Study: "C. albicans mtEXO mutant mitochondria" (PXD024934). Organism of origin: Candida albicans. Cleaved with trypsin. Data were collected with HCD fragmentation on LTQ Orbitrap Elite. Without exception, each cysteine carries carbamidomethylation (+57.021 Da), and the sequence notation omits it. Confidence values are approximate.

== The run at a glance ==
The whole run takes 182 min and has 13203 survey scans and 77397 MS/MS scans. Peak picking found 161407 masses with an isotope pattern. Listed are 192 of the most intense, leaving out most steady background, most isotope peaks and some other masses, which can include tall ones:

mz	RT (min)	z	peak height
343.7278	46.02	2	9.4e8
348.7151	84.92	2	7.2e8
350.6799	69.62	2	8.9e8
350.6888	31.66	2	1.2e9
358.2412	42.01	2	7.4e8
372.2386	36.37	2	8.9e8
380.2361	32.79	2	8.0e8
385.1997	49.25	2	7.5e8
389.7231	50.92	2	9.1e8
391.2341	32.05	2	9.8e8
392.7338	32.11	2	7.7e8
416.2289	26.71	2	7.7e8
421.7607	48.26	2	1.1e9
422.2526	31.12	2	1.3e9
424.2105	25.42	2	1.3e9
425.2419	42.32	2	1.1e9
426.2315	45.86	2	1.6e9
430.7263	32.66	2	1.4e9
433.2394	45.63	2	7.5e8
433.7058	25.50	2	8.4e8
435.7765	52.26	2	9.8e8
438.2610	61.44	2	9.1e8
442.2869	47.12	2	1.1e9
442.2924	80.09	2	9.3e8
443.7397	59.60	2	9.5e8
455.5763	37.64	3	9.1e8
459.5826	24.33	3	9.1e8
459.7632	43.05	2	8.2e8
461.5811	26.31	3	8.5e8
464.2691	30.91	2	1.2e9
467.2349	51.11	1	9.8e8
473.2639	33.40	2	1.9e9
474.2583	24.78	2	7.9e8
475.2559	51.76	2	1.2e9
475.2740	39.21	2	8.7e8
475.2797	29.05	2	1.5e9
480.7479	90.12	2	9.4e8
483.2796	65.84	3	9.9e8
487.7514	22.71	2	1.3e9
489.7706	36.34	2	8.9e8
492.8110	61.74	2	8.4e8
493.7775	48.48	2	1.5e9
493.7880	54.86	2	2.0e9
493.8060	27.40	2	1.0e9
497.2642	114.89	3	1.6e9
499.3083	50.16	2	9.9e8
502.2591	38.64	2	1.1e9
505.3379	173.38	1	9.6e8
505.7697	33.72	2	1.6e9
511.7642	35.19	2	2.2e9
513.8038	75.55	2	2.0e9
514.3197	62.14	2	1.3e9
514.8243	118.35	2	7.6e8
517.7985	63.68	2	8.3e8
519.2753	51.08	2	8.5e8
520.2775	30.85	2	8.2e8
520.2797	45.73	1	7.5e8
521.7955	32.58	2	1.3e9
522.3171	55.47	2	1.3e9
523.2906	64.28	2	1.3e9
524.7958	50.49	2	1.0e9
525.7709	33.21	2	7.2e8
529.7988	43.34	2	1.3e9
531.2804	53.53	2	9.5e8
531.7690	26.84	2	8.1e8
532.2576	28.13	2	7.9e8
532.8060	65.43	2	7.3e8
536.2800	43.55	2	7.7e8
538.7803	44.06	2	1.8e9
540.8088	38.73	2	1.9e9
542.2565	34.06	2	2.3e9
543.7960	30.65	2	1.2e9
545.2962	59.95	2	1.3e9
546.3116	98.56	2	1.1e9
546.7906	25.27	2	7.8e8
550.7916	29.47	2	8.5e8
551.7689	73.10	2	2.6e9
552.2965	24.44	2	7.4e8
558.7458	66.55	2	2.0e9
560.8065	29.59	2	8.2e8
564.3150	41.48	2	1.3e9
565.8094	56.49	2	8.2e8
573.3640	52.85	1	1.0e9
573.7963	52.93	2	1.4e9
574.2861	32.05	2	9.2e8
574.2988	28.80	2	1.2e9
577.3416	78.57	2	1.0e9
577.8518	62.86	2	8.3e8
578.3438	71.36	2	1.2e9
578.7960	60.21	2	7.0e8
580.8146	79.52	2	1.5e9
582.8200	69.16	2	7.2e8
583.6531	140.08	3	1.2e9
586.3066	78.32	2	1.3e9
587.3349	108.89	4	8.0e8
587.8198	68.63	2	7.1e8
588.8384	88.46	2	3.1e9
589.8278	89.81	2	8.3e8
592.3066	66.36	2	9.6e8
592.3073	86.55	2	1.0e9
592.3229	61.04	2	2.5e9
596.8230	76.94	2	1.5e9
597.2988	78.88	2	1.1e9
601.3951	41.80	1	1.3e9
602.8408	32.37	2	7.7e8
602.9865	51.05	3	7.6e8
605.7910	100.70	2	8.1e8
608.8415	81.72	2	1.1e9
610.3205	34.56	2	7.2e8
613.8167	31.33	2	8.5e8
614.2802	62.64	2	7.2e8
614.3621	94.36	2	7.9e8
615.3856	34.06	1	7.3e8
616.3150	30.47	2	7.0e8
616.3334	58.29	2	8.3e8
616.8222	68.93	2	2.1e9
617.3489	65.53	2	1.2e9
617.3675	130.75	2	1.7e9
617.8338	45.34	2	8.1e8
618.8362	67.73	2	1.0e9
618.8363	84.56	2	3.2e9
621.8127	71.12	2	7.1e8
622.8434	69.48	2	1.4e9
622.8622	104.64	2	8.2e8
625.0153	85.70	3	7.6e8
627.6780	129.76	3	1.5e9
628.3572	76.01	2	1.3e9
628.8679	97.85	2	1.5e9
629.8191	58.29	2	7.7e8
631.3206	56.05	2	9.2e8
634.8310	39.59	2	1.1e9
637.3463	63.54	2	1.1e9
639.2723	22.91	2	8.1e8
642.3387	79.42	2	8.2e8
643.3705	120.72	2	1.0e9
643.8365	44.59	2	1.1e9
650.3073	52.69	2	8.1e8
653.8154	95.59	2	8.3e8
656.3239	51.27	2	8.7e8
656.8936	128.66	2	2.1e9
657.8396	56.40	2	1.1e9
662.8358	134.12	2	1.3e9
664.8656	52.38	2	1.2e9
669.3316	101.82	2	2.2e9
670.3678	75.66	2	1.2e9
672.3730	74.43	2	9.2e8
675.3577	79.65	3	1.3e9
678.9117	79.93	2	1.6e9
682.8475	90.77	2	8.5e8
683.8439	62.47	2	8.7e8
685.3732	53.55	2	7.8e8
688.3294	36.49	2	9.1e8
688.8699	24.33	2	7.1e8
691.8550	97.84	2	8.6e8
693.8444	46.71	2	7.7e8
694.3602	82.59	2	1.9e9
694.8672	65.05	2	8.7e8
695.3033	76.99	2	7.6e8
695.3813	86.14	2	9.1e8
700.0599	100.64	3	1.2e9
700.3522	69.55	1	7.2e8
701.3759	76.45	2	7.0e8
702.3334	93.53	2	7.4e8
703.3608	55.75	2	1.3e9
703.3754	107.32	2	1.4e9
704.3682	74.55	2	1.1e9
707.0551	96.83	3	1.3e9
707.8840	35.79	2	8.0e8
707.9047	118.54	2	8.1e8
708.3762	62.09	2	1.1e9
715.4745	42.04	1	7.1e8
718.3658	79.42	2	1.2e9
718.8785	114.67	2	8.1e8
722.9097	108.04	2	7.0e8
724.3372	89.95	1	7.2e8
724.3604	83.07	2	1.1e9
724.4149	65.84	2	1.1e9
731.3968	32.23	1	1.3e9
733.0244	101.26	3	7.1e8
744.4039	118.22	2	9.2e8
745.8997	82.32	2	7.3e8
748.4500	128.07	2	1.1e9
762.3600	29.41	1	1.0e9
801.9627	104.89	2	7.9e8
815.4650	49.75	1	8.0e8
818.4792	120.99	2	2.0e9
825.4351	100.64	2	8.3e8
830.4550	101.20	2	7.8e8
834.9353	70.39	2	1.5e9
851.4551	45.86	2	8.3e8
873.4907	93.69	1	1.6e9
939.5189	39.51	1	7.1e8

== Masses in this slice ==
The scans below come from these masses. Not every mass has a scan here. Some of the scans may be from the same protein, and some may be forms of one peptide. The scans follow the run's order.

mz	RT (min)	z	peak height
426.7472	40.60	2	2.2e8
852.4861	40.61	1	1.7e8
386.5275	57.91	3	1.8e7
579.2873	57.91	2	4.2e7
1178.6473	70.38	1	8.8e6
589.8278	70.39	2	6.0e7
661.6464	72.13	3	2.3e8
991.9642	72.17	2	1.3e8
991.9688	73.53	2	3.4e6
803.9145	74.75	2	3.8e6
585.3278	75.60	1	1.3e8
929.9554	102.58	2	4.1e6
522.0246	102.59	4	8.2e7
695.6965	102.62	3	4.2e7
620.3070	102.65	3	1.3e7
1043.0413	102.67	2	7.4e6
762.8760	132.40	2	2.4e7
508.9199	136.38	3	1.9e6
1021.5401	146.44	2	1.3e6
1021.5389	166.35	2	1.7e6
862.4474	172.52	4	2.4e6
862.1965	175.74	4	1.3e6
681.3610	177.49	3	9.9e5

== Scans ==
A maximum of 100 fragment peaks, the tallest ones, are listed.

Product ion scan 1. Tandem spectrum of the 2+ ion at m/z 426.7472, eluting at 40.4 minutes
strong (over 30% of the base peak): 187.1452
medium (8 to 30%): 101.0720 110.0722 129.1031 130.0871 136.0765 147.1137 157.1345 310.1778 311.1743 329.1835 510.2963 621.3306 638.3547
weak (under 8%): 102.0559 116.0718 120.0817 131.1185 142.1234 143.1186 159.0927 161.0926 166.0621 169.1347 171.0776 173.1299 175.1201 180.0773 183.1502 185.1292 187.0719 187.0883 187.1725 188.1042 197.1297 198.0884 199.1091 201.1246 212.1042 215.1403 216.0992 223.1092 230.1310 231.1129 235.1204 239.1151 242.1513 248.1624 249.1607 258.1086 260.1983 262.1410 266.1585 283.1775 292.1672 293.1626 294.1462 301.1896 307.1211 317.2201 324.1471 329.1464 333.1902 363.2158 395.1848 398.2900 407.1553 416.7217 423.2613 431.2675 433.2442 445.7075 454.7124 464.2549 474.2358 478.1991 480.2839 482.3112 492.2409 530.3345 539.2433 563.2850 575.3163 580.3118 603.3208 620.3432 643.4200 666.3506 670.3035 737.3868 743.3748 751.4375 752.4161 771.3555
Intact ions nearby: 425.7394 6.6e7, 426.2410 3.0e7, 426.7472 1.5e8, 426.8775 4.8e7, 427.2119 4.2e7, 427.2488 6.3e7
Ion assignments: immonium Q at 101.0720, y1-H2O at 129.1031, y1-NH3 at 130.0871, immonium Y at 136.0765, y1 at 147.1137, int(SL-CO) at 173.1299, a2 at 187.1452, int(QS-CO) at 188.1042, b2-H2O at 197.1297, int(QS-H2O) at 198.0884, int(SL) at 201.1246, b2 at 215.1403, int(QS) at 216.0992, int(IQ) at 242.1513, y2-H2O at 292.1672, y2 at 310.1778, int(IQS-H2O) at 311.1743, int(IQS) at 329.1835, y3 at 423.2613, y4 at 510.2963, y5-H2O at 620.3432, y5-NH3 at 621.3306, y5 at 638.3547, y6 at 751.4375
Putative peptide: TIQSLYK
Probability: 0.99
From: Succinate--CoA ligase [ADP-forming] subunit beta, mitochondrial (LSC2, A0A1D8PTB5)

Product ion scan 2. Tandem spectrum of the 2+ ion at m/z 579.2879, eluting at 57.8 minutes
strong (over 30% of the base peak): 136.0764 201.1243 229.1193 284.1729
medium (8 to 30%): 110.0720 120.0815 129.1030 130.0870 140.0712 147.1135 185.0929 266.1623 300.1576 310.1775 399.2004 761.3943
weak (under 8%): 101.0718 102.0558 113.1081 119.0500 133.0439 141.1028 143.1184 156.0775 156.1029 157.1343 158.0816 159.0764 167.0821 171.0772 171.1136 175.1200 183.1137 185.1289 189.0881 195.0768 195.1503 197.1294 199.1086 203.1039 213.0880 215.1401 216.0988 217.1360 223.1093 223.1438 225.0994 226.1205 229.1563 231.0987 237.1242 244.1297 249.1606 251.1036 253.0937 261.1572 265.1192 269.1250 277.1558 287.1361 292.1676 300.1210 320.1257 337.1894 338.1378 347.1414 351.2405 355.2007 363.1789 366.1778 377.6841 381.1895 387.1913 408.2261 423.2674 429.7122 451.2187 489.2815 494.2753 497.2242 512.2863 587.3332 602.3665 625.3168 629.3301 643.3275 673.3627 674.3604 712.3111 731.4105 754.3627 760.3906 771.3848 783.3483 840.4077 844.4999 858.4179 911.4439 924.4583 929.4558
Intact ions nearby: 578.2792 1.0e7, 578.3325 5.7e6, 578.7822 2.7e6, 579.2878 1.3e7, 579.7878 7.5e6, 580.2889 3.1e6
Ion assignments: immonium Q at 101.0718, immonium H at 110.0720, y1-H2O at 129.1030, y1-NH3 at 130.0870, y1 at 147.1135, int(LA-CO) at 157.1343, int(AS) at 159.0764, int(LA) at 185.1289, a2 at 201.1243, int(SQ) at 216.0988, int(N[Deamidated]H-CO) at 225.0994, b2 at 229.1193, int(N[Deamidated]H) at 253.0937, y2-H2O at 266.1623, int(ASQ-H2O) at 269.1250, y2 at 284.1729, int(ASQ) at 287.1361, b3 at 300.1576, int(SQM) at 347.1414, int(LN[Deamidated]H) at 366.1778, y6-NH3^2 at 377.6841, y3-H2O at 381.1895, b4 at 387.1913, y3 at 399.2004, y7^2 at 429.7122, y4-H2O at 494.2753, b9-H2O^2 at 497.2242, y4 at 512.2863, y5 at 643.3275, y6-NH3 at 754.3627, y6 at 771.3848, y7-H2O at 840.4077, y7 at 858.4179, y8-H2O at 911.4439, y8 at 929.4558
Putative peptide: DLASQMLN[Deamidated]HK
Probability: 0.99
From: Succinate--CoA ligase [ADP-forming] subunit beta, mitochondrial (LSC2, A0A1D8PTB5)

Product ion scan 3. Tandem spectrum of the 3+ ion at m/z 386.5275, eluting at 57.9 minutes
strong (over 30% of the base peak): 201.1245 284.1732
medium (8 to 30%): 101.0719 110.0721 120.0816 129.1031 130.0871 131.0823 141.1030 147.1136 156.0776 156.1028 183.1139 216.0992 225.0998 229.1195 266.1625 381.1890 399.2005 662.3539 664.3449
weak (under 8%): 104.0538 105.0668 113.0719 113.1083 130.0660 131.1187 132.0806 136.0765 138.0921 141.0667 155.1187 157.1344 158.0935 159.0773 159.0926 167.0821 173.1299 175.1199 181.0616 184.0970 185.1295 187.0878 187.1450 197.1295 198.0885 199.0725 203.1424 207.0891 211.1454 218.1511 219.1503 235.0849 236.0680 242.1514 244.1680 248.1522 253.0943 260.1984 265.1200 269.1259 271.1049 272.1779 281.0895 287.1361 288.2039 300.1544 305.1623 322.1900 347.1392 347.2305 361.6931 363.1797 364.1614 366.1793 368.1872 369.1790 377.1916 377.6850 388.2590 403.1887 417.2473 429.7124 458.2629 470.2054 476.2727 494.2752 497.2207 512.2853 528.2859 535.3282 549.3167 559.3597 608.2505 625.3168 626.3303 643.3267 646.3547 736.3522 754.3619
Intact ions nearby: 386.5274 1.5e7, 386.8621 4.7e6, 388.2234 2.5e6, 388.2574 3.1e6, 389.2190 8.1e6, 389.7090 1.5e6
Same neutral mass as scan 2, in a different charge state and at about the same time. Shared peaks include scan 2's b2, b3, y1, y2, y3, y4, y5 and y7^2.
Ion assignments: immonium Q at 101.0719, immonium M at 104.0538, immonium H at 110.0721, y1-H2O at 129.1031, y1-NH3 at 130.0871, y1 at 147.1136, a2 at 201.1245, b2 at 229.1195, y2-H2O at 266.1625, int(ASQ-H2O) at 269.1259, y2 at 284.1732, int(ASQ) at 287.1361, b3 at 300.1544, int(SQM) at 347.1392, int(LN[Deamidated]H) at 366.1793, b4-H2O at 369.1790, y6-NH3^2 at 377.6850, y3-H2O at 381.1890, y3 at 399.2005, y7^2 at 429.7124, y4-H2O at 494.2752, int(MLN[Deamidated]H) at 497.2207, y4 at 512.2853, y5 at 643.3267, y6-NH3 at 754.3619
Putative peptide: DLASQMLN[Deamidated]HK
Probability: 0.99
From: Succinate--CoA ligase [ADP-forming] subunit beta, mitochondrial (LSC2, A0A1D8PTB5)

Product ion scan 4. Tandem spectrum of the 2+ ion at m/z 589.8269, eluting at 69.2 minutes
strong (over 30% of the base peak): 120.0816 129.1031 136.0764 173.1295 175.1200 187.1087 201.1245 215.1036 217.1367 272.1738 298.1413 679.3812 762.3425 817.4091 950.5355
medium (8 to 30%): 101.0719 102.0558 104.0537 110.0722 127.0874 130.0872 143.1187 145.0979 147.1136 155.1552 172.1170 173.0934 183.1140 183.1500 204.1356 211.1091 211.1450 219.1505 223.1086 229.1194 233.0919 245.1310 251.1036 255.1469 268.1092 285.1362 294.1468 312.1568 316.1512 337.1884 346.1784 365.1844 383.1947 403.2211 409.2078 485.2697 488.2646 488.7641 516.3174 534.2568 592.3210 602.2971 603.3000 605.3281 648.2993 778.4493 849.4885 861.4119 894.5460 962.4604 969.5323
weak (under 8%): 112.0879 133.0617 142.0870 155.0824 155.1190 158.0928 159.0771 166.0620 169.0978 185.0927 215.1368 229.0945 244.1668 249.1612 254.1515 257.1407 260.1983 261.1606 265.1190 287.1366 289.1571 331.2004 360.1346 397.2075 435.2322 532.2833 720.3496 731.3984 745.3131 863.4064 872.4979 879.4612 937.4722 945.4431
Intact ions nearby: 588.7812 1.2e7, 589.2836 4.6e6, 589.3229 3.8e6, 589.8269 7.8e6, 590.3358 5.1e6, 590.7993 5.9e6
Ion assignments: a1 at 102.0558, immonium R-NH3 at 112.0879, immonium Y at 136.0764, y1-NH3 at 158.0928, y1 at 175.1200, a2 at 201.1245, b2-H2O at 211.1091, b2 at 229.1194, y2-NH3 at 287.1366, b3-H2O at 312.1568, b4-H2O at 383.1947, y4 at 516.3174, y5 at 679.3812, y6 at 778.4493, y7 at 849.4885, y8 at 950.5355
Putative peptide: EVTAVYIVER
Probability: 0.99
From: Succinate--CoA ligase [ADP-forming] subunit beta, mitochondrial (LSC2, A0A1D8PTB5)

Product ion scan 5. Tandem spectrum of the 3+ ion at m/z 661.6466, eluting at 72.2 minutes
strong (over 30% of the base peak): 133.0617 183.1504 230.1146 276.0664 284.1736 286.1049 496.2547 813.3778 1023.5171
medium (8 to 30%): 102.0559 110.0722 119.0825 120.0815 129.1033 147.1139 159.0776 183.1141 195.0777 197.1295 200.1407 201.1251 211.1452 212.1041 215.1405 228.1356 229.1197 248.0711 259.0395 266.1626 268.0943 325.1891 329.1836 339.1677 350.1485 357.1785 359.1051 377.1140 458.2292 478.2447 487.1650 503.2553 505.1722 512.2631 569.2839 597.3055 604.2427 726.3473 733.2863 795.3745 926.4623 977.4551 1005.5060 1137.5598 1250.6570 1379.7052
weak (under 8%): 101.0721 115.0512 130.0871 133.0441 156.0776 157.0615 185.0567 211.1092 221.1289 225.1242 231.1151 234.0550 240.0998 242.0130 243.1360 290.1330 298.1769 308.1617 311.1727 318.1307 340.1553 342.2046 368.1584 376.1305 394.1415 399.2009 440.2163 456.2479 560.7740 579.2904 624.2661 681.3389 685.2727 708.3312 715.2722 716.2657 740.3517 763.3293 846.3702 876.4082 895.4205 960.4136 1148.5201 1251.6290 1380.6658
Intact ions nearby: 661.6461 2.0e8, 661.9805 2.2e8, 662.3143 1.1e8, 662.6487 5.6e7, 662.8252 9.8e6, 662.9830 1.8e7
Ion assignments: immonium Q at 101.0721, immonium E at 102.0559, immonium H at 110.0722, y1-H2O at 129.1033, y1-NH3 at 130.0871, immonium C(cam) at 133.0441, y1 at 147.1139, int(LS-H2O) at 183.1141, int(PL-CO) at 183.1504, int(QV-CO) at 200.1407, int(LS) at 201.1251, int(VE-H2O) at 211.1092, int(PL) at 211.1452, int(NP) at 212.1041, int(EI-CO) at 215.1405, int(EI-H2O) at 225.1242, int(QV) at 228.1356, int(VE) at 229.1197, int(TQ) at 230.1146, int(TQ) 13C at 231.1151, int(EI) at 243.1360, a2 at 248.0711, y2-H2O at 266.1626, b2 at 276.0664, y2 at 284.1736, int(PLS) at 298.1769, int(TQV-H2O) at 311.1727, int(SET) at 318.1307, int(INP) at 325.1891, int(TQV) at 329.1836, int(QVE-H2O) at 339.1677, int(VEI) at 342.2046, int(PDH) at 350.1485, int(QVE) at 357.1785, b3-H2O at 359.1051, b3 at 377.1140, y3 at 399.2009, int(VEIN) at 456.2479, int(TQVE) at 458.2292, y4-H2O at 478.2447, b4-H2O at 487.1650, y4 at 496.2547, y9-H2O^2 at 503.2553, b4 at 505.1722, y9^2 at 512.2631, y10-NH3^2 at 560.7740, y10^2 at 569.2839, y5-H2O at 579.2904, y5 at 597.3055, b5 at 604.2427, y12-H2O^2 at 681.3389, y6-H2O at 708.3312, b6-H2O at 715.2722, b6-NH3 at 716.2657, y6 at 726.3473, b6 at 733.2863, y7-H2O at 795.3745, y7 at 813.3778, b7 at 846.3702, y8 at 926.4623, b8 at 960.4136, y9-H2O at 1005.5060, y9 at 1023.5171, y10 at 1137.5598
Putative peptide: DCTQVEINPLSETPDHK
Probability: 0.99
From: Succinate--CoA ligase [ADP-forming] subunit beta, mitochondrial (LSC2, A0A1D8PTB5)

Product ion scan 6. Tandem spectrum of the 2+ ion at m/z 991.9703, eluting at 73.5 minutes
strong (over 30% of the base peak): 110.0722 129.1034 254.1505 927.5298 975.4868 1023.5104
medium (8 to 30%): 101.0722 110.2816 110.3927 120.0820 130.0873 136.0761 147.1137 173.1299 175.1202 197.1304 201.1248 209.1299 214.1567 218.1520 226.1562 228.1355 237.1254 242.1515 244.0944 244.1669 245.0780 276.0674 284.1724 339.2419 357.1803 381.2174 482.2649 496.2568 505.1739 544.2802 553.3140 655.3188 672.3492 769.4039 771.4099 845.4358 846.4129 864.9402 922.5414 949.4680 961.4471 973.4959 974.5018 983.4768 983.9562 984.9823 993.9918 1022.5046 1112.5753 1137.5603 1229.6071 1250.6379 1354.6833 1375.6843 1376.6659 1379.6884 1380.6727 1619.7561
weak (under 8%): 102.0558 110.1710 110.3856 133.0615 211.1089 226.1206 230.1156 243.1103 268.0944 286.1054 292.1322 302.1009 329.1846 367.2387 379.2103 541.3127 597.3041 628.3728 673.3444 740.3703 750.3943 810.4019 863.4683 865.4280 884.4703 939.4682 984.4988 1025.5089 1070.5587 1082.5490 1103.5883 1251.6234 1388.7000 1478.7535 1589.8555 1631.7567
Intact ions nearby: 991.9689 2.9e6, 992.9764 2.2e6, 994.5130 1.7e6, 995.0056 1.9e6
The same neutral mass as scan 5, at another charge. Recurring here: scan 5's b2, b4, y1, y2, y4, y5, y9 and y10.
Ion assignments: immonium Q at 101.0722, immonium E at 102.0558, immonium H at 110.0722, y1-H2O at 129.1034, y1-NH3 at 130.0873, y1 at 147.1137, b2 at 276.0674, y2 at 284.1724, y4 at 496.2568, b4 at 505.1739, y5 at 597.3041, y15-H2O^2 at 845.4358, y9 at 1023.5104, y10 at 1137.5603, y11 at 1250.6379, y12 at 1379.6884, y13 at 1478.7535
Putative peptide: DCTQVEINPLSETPDHK
Probability: 0.90
From: Succinate--CoA ligase [ADP-forming] subunit beta, mitochondrial (LSC2, A0A1D8PTB5)

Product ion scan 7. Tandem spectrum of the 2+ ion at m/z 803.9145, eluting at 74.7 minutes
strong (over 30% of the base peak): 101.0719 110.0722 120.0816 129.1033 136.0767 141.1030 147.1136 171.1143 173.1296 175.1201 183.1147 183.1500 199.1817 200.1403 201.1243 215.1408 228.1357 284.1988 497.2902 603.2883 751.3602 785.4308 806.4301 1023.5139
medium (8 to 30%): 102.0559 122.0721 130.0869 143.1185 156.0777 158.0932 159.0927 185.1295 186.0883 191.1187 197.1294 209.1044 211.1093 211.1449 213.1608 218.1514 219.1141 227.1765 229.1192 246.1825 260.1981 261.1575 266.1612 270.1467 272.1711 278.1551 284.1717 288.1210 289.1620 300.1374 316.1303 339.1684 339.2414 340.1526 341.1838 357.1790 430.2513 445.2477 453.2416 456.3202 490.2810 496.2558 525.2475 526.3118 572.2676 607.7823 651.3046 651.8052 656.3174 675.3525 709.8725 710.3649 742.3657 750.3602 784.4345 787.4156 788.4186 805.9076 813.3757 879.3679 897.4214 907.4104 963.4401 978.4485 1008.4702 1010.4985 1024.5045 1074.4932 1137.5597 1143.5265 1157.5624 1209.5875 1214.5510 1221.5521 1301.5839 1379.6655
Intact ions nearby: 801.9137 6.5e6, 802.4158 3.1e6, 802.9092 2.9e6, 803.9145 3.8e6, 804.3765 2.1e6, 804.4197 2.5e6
Relative to scan 5, this peptide measures about 376.10 Da lighter. Shared peaks include scan 5's y1, y2, y4, y7, y9 and y10. Moved by the same mass: that scan's b5 to 228.1357 (b2 here), b6 to 357.1790 (b3 here).
Ion assignments: a1 at 101.0719, immonium E at 102.0559, immonium H at 110.0722, y1-H2O at 129.1033, y1-NH3 at 130.0869, y1 at 147.1136, a2 at 200.1403, b2-NH3 at 211.1093, b2 at 228.1357, y2-H2O at 266.1612, y2 at 284.1717, b3-H2O at 339.1684, b3-NH3 at 340.1526, b3 at 357.1790, b4-NH3 at 453.2416, y4 at 496.2558, y7 at 813.3757, y9 at 1023.5139, y10 at 1137.5597
Putative peptide: QVEINPLSETPDHK
Probability: 0.99
From: Succinate--CoA ligase [ADP-forming] subunit beta, mitochondrial (LSC2, A0A1D8PTB5)

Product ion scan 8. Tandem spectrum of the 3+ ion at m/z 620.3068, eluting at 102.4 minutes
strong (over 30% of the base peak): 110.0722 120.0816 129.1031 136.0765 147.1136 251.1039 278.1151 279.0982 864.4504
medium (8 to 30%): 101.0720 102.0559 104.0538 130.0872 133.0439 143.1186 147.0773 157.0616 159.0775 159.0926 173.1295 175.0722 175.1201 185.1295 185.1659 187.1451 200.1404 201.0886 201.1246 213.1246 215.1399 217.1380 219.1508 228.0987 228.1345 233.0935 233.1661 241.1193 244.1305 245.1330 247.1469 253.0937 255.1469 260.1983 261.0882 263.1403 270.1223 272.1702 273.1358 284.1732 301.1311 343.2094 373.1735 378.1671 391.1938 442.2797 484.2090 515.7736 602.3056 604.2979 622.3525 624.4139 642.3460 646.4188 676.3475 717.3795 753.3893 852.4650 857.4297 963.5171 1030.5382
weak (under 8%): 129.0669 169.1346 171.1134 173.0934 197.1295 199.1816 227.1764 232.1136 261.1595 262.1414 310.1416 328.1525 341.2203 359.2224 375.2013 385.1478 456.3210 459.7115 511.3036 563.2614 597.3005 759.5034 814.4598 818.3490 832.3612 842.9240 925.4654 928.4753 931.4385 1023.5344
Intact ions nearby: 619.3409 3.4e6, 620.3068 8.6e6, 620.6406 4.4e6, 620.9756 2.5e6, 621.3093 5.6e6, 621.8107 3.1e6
Ion assignments: immonium Q at 101.0720, immonium E at 102.0559, immonium M at 104.0538, immonium H at 110.0722, y1-H2O at 129.1031, y1-NH3 at 130.0872, a2 at 147.0773, y1 at 147.1136, b2-H2O at 157.0616, b2 at 175.0722, b3-H2O at 228.0987, y2 at 284.1732, y4 at 511.3036, y5 at 642.3460, y6-NH3 at 753.3893, b8 at 818.3490, y15^2 at 842.9240, y7 at 857.4297, y8 at 928.4753, b9 at 931.4385, y9-H2O at 1023.5344
Putative peptide: SSAEEAKDLASQMLNHK
Probability: 0.95
From: Succinate--CoA ligase [ADP-forming] subunit beta, mitochondrial (LSC2, A0A1D8PTB5)

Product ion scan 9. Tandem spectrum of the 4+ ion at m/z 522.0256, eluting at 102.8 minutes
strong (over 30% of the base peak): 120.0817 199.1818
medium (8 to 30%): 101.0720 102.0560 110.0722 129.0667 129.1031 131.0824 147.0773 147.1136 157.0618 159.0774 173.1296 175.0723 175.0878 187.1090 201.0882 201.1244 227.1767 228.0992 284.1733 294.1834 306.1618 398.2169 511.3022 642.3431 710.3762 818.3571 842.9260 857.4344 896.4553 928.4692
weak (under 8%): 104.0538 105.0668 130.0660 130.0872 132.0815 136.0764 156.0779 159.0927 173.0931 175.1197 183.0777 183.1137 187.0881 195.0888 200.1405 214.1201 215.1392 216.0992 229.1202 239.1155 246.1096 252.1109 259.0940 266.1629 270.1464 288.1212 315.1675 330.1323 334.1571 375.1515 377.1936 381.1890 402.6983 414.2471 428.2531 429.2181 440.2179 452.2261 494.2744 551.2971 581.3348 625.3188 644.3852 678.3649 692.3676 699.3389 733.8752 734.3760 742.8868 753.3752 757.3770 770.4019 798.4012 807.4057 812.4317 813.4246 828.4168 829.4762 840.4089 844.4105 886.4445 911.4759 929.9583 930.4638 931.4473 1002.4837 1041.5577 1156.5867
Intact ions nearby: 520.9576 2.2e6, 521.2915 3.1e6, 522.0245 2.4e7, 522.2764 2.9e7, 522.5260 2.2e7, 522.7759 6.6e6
Against scan 8, the neutral mass is about 226.17 Da heavier. The peaks in common include scan 8's y1, y2, y4, y5, y7, y8 and y15^2.
Ion assignments: immonium Q at 101.0720, immonium E at 102.0560, immonium M at 104.0538, immonium H at 110.0722, y1-H2O at 129.1031, y1-NH3 at 130.0872, y1 at 147.1136, a2 at 199.1818, b2 at 227.1767, int(SSA-H2O) at 228.0992, int(SSA) at 246.1096, y2-H2O at 266.1629, y2 at 284.1733, int(SAE) at 288.1212, int(AKD) at 315.1675, int(AEE) at 330.1323, int(SSAE) at 375.1515, y6-NH3^2 at 377.1936, y3-NH3 at 381.1890, y3 at 398.2169, int(AKDL) at 428.2531, y7^2 at 429.2181, y4-NH3 at 494.2744, y4 at 511.3022, y5-NH3 at 625.3188, y5 at 642.3431, y12^2 at 678.3649, y13-H2O^2 at 733.8752, y13-NH3^2 at 734.3760, y13^2 at 742.8868, y6-NH3 at 753.3752, y6 at 770.4019, y14-H2O^2 at 798.4012, y14^2 at 807.4057, y7-NH3 at 840.4089, y15^2 at 842.9260, y7 at 857.4344, y16^2 at 886.4445, y8 at 928.4692, y17^2 at 929.9583, y17^2 13C at 930.4638, y9 at 1041.5577, y10 at 1156.5867
Putative peptide: LISSAEEAKDLASQMLNHK
Probability: 0.99
From: Succinate--CoA ligase [ADP-forming] subunit beta, mitochondrial (LSC2, A0A1D8PTB5)

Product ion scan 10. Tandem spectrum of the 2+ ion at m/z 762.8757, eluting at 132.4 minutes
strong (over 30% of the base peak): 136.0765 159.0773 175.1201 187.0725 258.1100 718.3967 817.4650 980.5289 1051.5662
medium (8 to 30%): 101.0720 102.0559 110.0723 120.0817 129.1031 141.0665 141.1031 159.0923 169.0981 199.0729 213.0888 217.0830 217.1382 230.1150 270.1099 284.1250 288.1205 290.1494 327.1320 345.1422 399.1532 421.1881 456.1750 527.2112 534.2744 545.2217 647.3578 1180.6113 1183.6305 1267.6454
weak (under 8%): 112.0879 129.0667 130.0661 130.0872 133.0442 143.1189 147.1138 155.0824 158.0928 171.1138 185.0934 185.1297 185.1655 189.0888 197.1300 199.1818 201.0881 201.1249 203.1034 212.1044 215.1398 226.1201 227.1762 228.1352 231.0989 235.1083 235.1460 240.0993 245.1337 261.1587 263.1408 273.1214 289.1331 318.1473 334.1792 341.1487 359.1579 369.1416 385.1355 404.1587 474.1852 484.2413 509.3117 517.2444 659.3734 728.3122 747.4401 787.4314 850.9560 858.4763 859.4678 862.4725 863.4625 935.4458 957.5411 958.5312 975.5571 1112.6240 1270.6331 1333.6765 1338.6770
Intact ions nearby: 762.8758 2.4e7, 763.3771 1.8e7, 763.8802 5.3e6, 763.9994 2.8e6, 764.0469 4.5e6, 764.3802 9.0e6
Ion assignments: immonium E at 102.0559, immonium R-NH3 at 112.0879, immonium Y at 136.0765, int(VA-CO) at 143.1189, y1-NH3 at 158.0928, a2 at 159.0773, int(VA) at 171.1138, y1 at 175.1201, int(AI) at 185.1297, b2 at 187.0725, int(SE-CO) at 189.0888, int(SE-H2O) at 199.0729, int(IL-CO) at 199.1818, int(EA) at 201.0881, int(SE) at 217.0830, int(LM-CO) at 217.1382, int(IL) at 227.1762, a3 at 230.1150, int(AY) at 235.1083, int(YV-CO) at 235.1460, b3-H2O at 240.0993, int(LM) at 245.1337, b3 at 258.1100, int(YV) at 263.1408, int(ASE-H2O) at 270.1099, y2-NH3 at 273.1214, int(ASE) at 288.1205, y2 at 290.1494, b4-H2O at 327.1320, int(AYV) at 334.1792, b4 at 345.1422, int(AASE) at 359.1579, y3-NH3 at 404.1587, y3 at 421.1881, b5-H2O at 456.1750, b5 at 474.1852, y4-NH3 at 517.2444, b6-H2O at 527.2112, y4 at 534.2744, b6 at 545.2217, y5 at 647.3578, y6 at 718.3967, y7 at 817.4650, y8 at 980.5289, y9 at 1051.5662, y10 at 1180.6113, y11 at 1267.6454, y12 at 1338.6770
Putative peptide: DAASEAYVAILMDR
Probability: 0.99
From: Succinate--CoA ligase [ADP-forming] subunit beta, mitochondrial (LSC2, A0A1D8PTB5)

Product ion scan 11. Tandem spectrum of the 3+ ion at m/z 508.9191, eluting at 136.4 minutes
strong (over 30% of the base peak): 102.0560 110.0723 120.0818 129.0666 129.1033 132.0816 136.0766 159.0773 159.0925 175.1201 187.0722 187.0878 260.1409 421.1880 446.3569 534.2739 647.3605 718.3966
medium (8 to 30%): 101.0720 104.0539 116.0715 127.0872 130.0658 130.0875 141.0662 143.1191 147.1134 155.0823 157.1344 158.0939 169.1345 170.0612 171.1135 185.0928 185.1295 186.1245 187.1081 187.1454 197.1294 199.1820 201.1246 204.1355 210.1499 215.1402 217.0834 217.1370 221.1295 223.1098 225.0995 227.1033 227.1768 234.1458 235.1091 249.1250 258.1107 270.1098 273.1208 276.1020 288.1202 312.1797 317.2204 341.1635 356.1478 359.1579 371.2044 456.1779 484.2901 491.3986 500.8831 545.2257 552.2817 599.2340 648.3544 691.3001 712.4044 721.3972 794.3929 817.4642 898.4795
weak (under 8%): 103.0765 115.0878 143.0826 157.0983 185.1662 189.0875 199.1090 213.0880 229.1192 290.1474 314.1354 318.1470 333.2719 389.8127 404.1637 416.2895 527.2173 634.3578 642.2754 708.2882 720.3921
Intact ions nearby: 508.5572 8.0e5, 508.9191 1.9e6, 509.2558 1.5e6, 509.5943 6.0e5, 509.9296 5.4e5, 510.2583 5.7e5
The same neutral mass as scan 10, at another charge, but 4 min later. The peaks in common include that scan's b6, y1, y2, y3, y4, y5, y6 and y7.
Ion assignments: immonium E at 102.0560, immonium M at 104.0539, immonium Y at 136.0766, y1-NH3 at 158.0939, a2 at 159.0773, y1 at 175.1201, b2 at 187.0722, b3 at 258.1107, int(ASE-H2O) at 270.1098, y2-NH3 at 273.1208, int(ASE) at 288.1202, y2 at 290.1474, int(AASE) at 359.1579, y3-NH3 at 404.1637, y3 at 421.1880, b5-H2O at 456.1779, b6-H2O at 527.2173, y4 at 534.2739, b6 at 545.2257, y5 at 647.3605, b7 at 708.2882, y6 at 718.3966, y7 at 817.4642
Putative peptide: DAASEAYVAILMDR
Probability: 0.99
From: Succinate--CoA ligase [ADP-forming] subunit beta, mitochondrial (LSC2, A0A1D8PTB5)
Looks chimeric with: TFSPEEISSMVLGK, 3+, precursor 508.93. Ions: y1 at 147.1134, y2 at 204.1355, b2 at 249.1250, y3 at 317.2204, y4 at 416.2895, b6 at 691.3001, y7 at 721.3972

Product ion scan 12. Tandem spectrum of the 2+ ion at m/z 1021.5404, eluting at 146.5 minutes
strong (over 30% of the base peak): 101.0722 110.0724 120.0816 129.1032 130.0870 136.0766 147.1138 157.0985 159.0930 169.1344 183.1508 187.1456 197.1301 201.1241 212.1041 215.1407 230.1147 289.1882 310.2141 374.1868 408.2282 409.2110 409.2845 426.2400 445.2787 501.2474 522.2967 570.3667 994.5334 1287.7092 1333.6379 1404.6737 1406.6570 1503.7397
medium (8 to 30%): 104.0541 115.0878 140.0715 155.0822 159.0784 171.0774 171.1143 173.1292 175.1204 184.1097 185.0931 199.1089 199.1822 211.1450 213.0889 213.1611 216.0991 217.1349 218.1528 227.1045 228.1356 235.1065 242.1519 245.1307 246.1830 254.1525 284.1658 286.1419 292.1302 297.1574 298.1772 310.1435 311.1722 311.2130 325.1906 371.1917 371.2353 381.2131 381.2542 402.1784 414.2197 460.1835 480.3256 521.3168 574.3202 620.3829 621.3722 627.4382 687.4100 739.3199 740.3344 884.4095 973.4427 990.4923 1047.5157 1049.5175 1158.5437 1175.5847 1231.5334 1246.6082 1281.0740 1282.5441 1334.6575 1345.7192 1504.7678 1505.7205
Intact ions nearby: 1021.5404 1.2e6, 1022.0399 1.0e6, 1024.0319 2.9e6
Ion assignments: a1 at 101.0722, immonium M at 104.0541, y1-H2O at 129.1032, y1-NH3 at 130.0870, y1 at 147.1138, y2-NH3 at 201.1241, b2-H2O at 212.1041, b2-NH3 at 213.0889, y2 at 218.1528, int(GVA) at 228.1356, b2 at 230.1147, int(VAA) at 242.1519, int(EGV) at 286.1419, y3 at 289.1882, int(TPV) at 298.1772, b3-NH3 at 310.1435, int(PVI) at 310.2141, y4-NH3 at 371.2353, b4-H2O at 408.2282, b4-NH3 at 409.2110, int(PVIV) at 409.2845, b4 at 426.2400, y5 at 445.2787, b5-H2O at 521.3168, b5-NH3 at 522.2967, y6 at 574.3202, b6-H2O at 620.3829, b6-NH3 at 621.3722, y7 at 687.4100, y10 at 990.4923, y11 at 1047.5157, y12-NH3 at 1158.5437, y12 at 1175.5847, y13 at 1246.6082, y14 at 1333.6379, y15 at 1404.6737, y16 at 1503.7397
Putative peptide: QTPVIVASAQGGMDIEGVAAK
Probability: 0.99
From: Succinate--CoA ligase [ADP-forming] subunit beta, mitochondrial (LSC2, A0A1D8PTB5)

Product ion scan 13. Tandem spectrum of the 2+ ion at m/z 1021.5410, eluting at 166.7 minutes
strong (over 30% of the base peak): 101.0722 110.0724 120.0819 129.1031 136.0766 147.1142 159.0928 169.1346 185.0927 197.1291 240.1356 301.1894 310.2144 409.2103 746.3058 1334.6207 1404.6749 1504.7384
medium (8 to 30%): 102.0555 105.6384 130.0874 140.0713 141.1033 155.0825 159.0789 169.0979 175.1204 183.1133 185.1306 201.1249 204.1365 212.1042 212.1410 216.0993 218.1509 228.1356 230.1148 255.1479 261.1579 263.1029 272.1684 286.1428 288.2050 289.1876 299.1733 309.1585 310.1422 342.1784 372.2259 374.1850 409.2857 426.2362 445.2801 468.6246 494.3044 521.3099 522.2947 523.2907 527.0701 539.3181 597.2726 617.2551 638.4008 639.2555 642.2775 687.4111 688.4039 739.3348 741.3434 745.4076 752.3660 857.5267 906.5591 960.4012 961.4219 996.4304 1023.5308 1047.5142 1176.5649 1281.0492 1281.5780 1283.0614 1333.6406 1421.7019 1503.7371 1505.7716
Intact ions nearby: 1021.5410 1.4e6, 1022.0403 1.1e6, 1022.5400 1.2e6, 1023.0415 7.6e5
The same precursor as scan 12, but 20 min later. Shared peaks include scan 12's y2, y3, y5, y7, y11, y14, y15 and y16.
Ion assignments: a1 at 101.0722, immonium E at 102.0555, y1-H2O at 129.1031, y1-NH3 at 130.0874, y1 at 147.1142, y2-NH3 at 201.1249, b2-H2O at 212.1042, y2 at 218.1509, int(GVA) at 228.1356, b2 at 230.1148, int(EGV) at 286.1428, y3 at 289.1876, a3 at 299.1733, b3-H2O at 309.1585, b3-NH3 at 310.1422, int(PVI) at 310.2144, b4-NH3 at 409.2103, b4 at 426.2362, y5 at 445.2801, b5-H2O at 521.3099, b5-NH3 at 522.2947, b5 at 539.3181, y7 at 687.4111, y16^2 at 752.3660, y11 at 1047.5142, y14 at 1333.6406, y15 at 1404.6749, y16 at 1503.7371
Putative peptide: QTPVIVASAQGGMDIEGVAAK
Probability: 0.99
From: Succinate--CoA ligase [ADP-forming] subunit beta, mitochondrial (LSC2, A0A1D8PTB5)

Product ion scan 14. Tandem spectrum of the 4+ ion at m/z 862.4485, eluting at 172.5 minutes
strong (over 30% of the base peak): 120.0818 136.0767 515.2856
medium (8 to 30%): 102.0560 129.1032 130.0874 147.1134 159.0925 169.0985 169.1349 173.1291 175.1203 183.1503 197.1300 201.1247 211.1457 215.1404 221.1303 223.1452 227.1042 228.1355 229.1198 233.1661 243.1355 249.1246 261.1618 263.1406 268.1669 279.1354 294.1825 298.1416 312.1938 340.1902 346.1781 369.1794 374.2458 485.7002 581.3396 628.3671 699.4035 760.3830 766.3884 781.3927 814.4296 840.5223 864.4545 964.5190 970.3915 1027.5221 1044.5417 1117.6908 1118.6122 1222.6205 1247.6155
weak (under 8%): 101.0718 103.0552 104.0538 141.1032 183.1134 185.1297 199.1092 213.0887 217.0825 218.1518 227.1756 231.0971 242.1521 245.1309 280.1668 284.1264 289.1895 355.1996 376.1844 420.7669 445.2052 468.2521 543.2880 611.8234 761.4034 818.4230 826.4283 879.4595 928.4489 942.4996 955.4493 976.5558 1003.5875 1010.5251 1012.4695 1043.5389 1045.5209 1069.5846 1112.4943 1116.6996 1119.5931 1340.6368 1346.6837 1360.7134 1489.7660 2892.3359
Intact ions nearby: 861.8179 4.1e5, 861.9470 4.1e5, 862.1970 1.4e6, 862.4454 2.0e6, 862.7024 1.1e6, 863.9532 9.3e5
Ion assignments: immonium Q at 101.0718, immonium E at 102.0560, immonium F at 120.0818, y1-H2O at 129.1032, y1-NH3 at 130.0874, y1 at 147.1134, y2-NH3 at 201.1247, y2 at 218.1518, a2 at 221.1303, int(IAG) at 242.1521, b2 at 249.1246, y3 at 289.1895, int(PVP) at 294.1825, int(PEA) at 298.1416, int(PLE) at 340.1902, b3 at 346.1781, int(PEAA) at 369.1794, y5 at 515.2856, y6 at 628.3671, y7 at 699.4035, y8 at 814.4296, y9 at 942.4996, y10 at 1043.5389, y10 13C at 1044.5417, y12 at 1247.6155, b13-H2O at 1340.6368, y13 at 1360.7134
Putative peptide: TFPVPLEEGVSDSLATEIAGALGFTQDAIPEAAK as its M+2 isotope
Probability: 0.90
From: Succinate--CoA ligase [ADP-forming] subunit beta, mitochondrial (LSC2, A0A1D8PTB5)

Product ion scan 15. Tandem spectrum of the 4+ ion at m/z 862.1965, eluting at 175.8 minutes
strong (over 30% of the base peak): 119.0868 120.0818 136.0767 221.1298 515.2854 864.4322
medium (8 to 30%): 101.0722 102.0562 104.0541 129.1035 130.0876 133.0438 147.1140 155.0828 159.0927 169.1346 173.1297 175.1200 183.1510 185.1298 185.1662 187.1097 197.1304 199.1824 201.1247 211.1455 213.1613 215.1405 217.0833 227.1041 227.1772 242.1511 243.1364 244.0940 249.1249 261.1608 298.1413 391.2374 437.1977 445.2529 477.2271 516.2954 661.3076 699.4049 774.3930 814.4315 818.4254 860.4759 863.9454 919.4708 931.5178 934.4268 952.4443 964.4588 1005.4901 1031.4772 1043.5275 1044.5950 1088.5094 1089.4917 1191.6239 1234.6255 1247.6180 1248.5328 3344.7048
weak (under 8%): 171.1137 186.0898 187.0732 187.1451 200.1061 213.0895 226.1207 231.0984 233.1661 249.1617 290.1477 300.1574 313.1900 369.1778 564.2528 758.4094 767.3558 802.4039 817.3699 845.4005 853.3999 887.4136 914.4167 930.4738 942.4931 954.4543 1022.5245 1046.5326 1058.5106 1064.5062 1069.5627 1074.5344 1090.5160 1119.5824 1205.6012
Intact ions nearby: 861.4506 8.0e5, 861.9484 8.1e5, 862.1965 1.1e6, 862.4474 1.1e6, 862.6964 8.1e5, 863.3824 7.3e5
Ion assignments: immonium Q at 101.0722, immonium E at 102.0562, immonium F at 120.0818, y1-H2O at 129.1035, y1-NH3 at 130.0876, y1 at 147.1140, int(AGA) at 200.1061, y2-NH3 at 201.1247, a2 at 221.1298, int(IAG) at 242.1511, b2 at 249.1249, int(PEA) at 298.1413, int(DAI) at 300.1574, int(IAGA) at 313.1900, int(PEAA) at 369.1778, b4 at 445.2529, y5 at 515.2854, y7 at 699.4049, y8 at 814.4315, y9 at 942.4931, y10 at 1043.5275, b10 at 1069.5627, y12 at 1247.6180
Putative peptide: TFPVPLEEGVSDSLATEIAGALGFTQDAIPEAAK as its M+1 isotope
Probability: 0.90
From: Succinate--CoA ligase [ADP-forming] subunit beta, mitochondrial (LSC2, A0A1D8PTB5)

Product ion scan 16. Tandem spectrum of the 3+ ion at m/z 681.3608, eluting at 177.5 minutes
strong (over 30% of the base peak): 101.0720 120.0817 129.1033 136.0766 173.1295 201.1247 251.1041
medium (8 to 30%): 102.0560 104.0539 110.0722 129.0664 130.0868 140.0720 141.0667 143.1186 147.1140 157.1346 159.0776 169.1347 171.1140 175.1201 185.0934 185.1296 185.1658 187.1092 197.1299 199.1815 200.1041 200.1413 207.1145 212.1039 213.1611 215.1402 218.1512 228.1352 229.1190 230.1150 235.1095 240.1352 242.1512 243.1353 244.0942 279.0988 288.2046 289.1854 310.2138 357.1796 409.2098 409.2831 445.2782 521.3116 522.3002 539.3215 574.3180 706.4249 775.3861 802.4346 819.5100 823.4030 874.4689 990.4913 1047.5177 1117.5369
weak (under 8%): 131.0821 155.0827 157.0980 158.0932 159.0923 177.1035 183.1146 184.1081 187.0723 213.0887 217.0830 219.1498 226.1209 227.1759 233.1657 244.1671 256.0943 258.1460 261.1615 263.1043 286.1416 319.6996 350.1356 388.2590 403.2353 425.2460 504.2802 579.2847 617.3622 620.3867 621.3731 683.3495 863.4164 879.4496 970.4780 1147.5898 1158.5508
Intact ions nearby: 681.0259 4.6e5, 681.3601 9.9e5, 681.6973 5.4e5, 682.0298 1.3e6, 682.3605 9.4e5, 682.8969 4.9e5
The same neutral mass as scan 12, at another charge, but 31 min later. Recurring here: that scan's b2, y1, y2, y3, y5, y6, y10 and y11.
Ion assignments: a1 at 101.0720, immonium E at 102.0560, immonium M at 104.0539, y1-H2O at 129.1033, y1-NH3 at 130.0868, y1 at 147.1140, y2-H2O at 200.1413, y2-NH3 at 201.1247, b2-H2O at 212.1039, b2-NH3 at 213.0887, y2 at 218.1512, int(GVA) at 228.1352, b2 at 230.1150, int(VAS-H2O) at 240.1352, int(VAA) at 242.1512, int(VAS) at 258.1460, int(EGV) at 286.1416, y3 at 289.1854, int(PVI) at 310.2138, int(EGVA) at 357.1796, y4 at 388.2590, b4-NH3 at 409.2098, int(PVIV) at 409.2831, y5 at 445.2782, b5-H2O at 521.3116, b5-NH3 at 522.3002, b5 at 539.3215, y6 at 574.3180, y12-H2O^2 at 579.2847, b6-H2O at 620.3867, y8 at 802.4346, y10 at 990.4913, y11 at 1047.5177, y12-NH3 at 1158.5508
Putative peptide: QTPVIVASAQGGMDIEGVAAK
Probability: 0.99
From: Succinate--CoA ligase [ADP-forming] subunit beta, mitochondrial (LSC2, A0A1D8PTB5)

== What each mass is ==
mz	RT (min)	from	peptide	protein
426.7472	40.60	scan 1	TIQSLYK	LSC2
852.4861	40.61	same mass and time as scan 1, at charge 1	TIQSLYK	LSC2
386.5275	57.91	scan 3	DLASQMLN[Deamidated]HK	LSC2
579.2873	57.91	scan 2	DLASQMLN[Deamidated]HK	LSC2
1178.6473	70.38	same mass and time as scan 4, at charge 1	EVTAVYIVER	LSC2
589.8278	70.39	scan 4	EVTAVYIVER	LSC2
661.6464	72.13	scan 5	DCTQVEINPLSETPDHK	LSC2
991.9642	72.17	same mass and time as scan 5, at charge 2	DCTQVEINPLSETPDHK	LSC2
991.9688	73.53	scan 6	DCTQVEINPLSETPDHK	LSC2
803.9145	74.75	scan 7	QVEINPLSETPDHK	LSC2
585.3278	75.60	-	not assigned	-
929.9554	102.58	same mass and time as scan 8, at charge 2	SSAEEAKDLASQMLNHK	LSC2
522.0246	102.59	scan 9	LISSAEEAKDLASQMLNHK	LSC2
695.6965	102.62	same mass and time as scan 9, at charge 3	LISSAEEAKDLASQMLNHK	LSC2
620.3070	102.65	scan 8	SSAEEAKDLASQMLNHK	LSC2
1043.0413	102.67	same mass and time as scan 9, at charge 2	LISSAEEAKDLASQMLNHK	LSC2
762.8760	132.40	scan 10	DAASEAYVAILMDR	LSC2
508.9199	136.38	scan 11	DAASEAYVAILMDR	LSC2
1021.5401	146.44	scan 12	QTPVIVASAQGGMDIEGVAAK	LSC2
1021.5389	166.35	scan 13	QTPVIVASAQGGMDIEGVAAK	LSC2
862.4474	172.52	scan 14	TFPVPLEEGVSDSLATEIAGALGFTQDAIPEAAK as its M+2 isotope	LSC2
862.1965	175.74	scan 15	TFPVPLEEGVSDSLATEIAGALGFTQDAIPEAAK as its M+1 isotope	LSC2
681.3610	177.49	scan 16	QTPVIVASAQGGMDIEGVAAK	LSC2

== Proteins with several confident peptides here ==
- Scans 1, 2, 3, 4, 5, 6, 7, 8, 9, 10, 11, 12, 13, 14, 15 and 16: 10 peptides of Succinate--CoA ligase [ADP-forming] subunit beta, mitochondrial (LSC2, A0A1D8PTB5). These scans cover residues 88-106, 118-127, 129-142, 145-165, 172-212 and 218-234 of its 415 residues.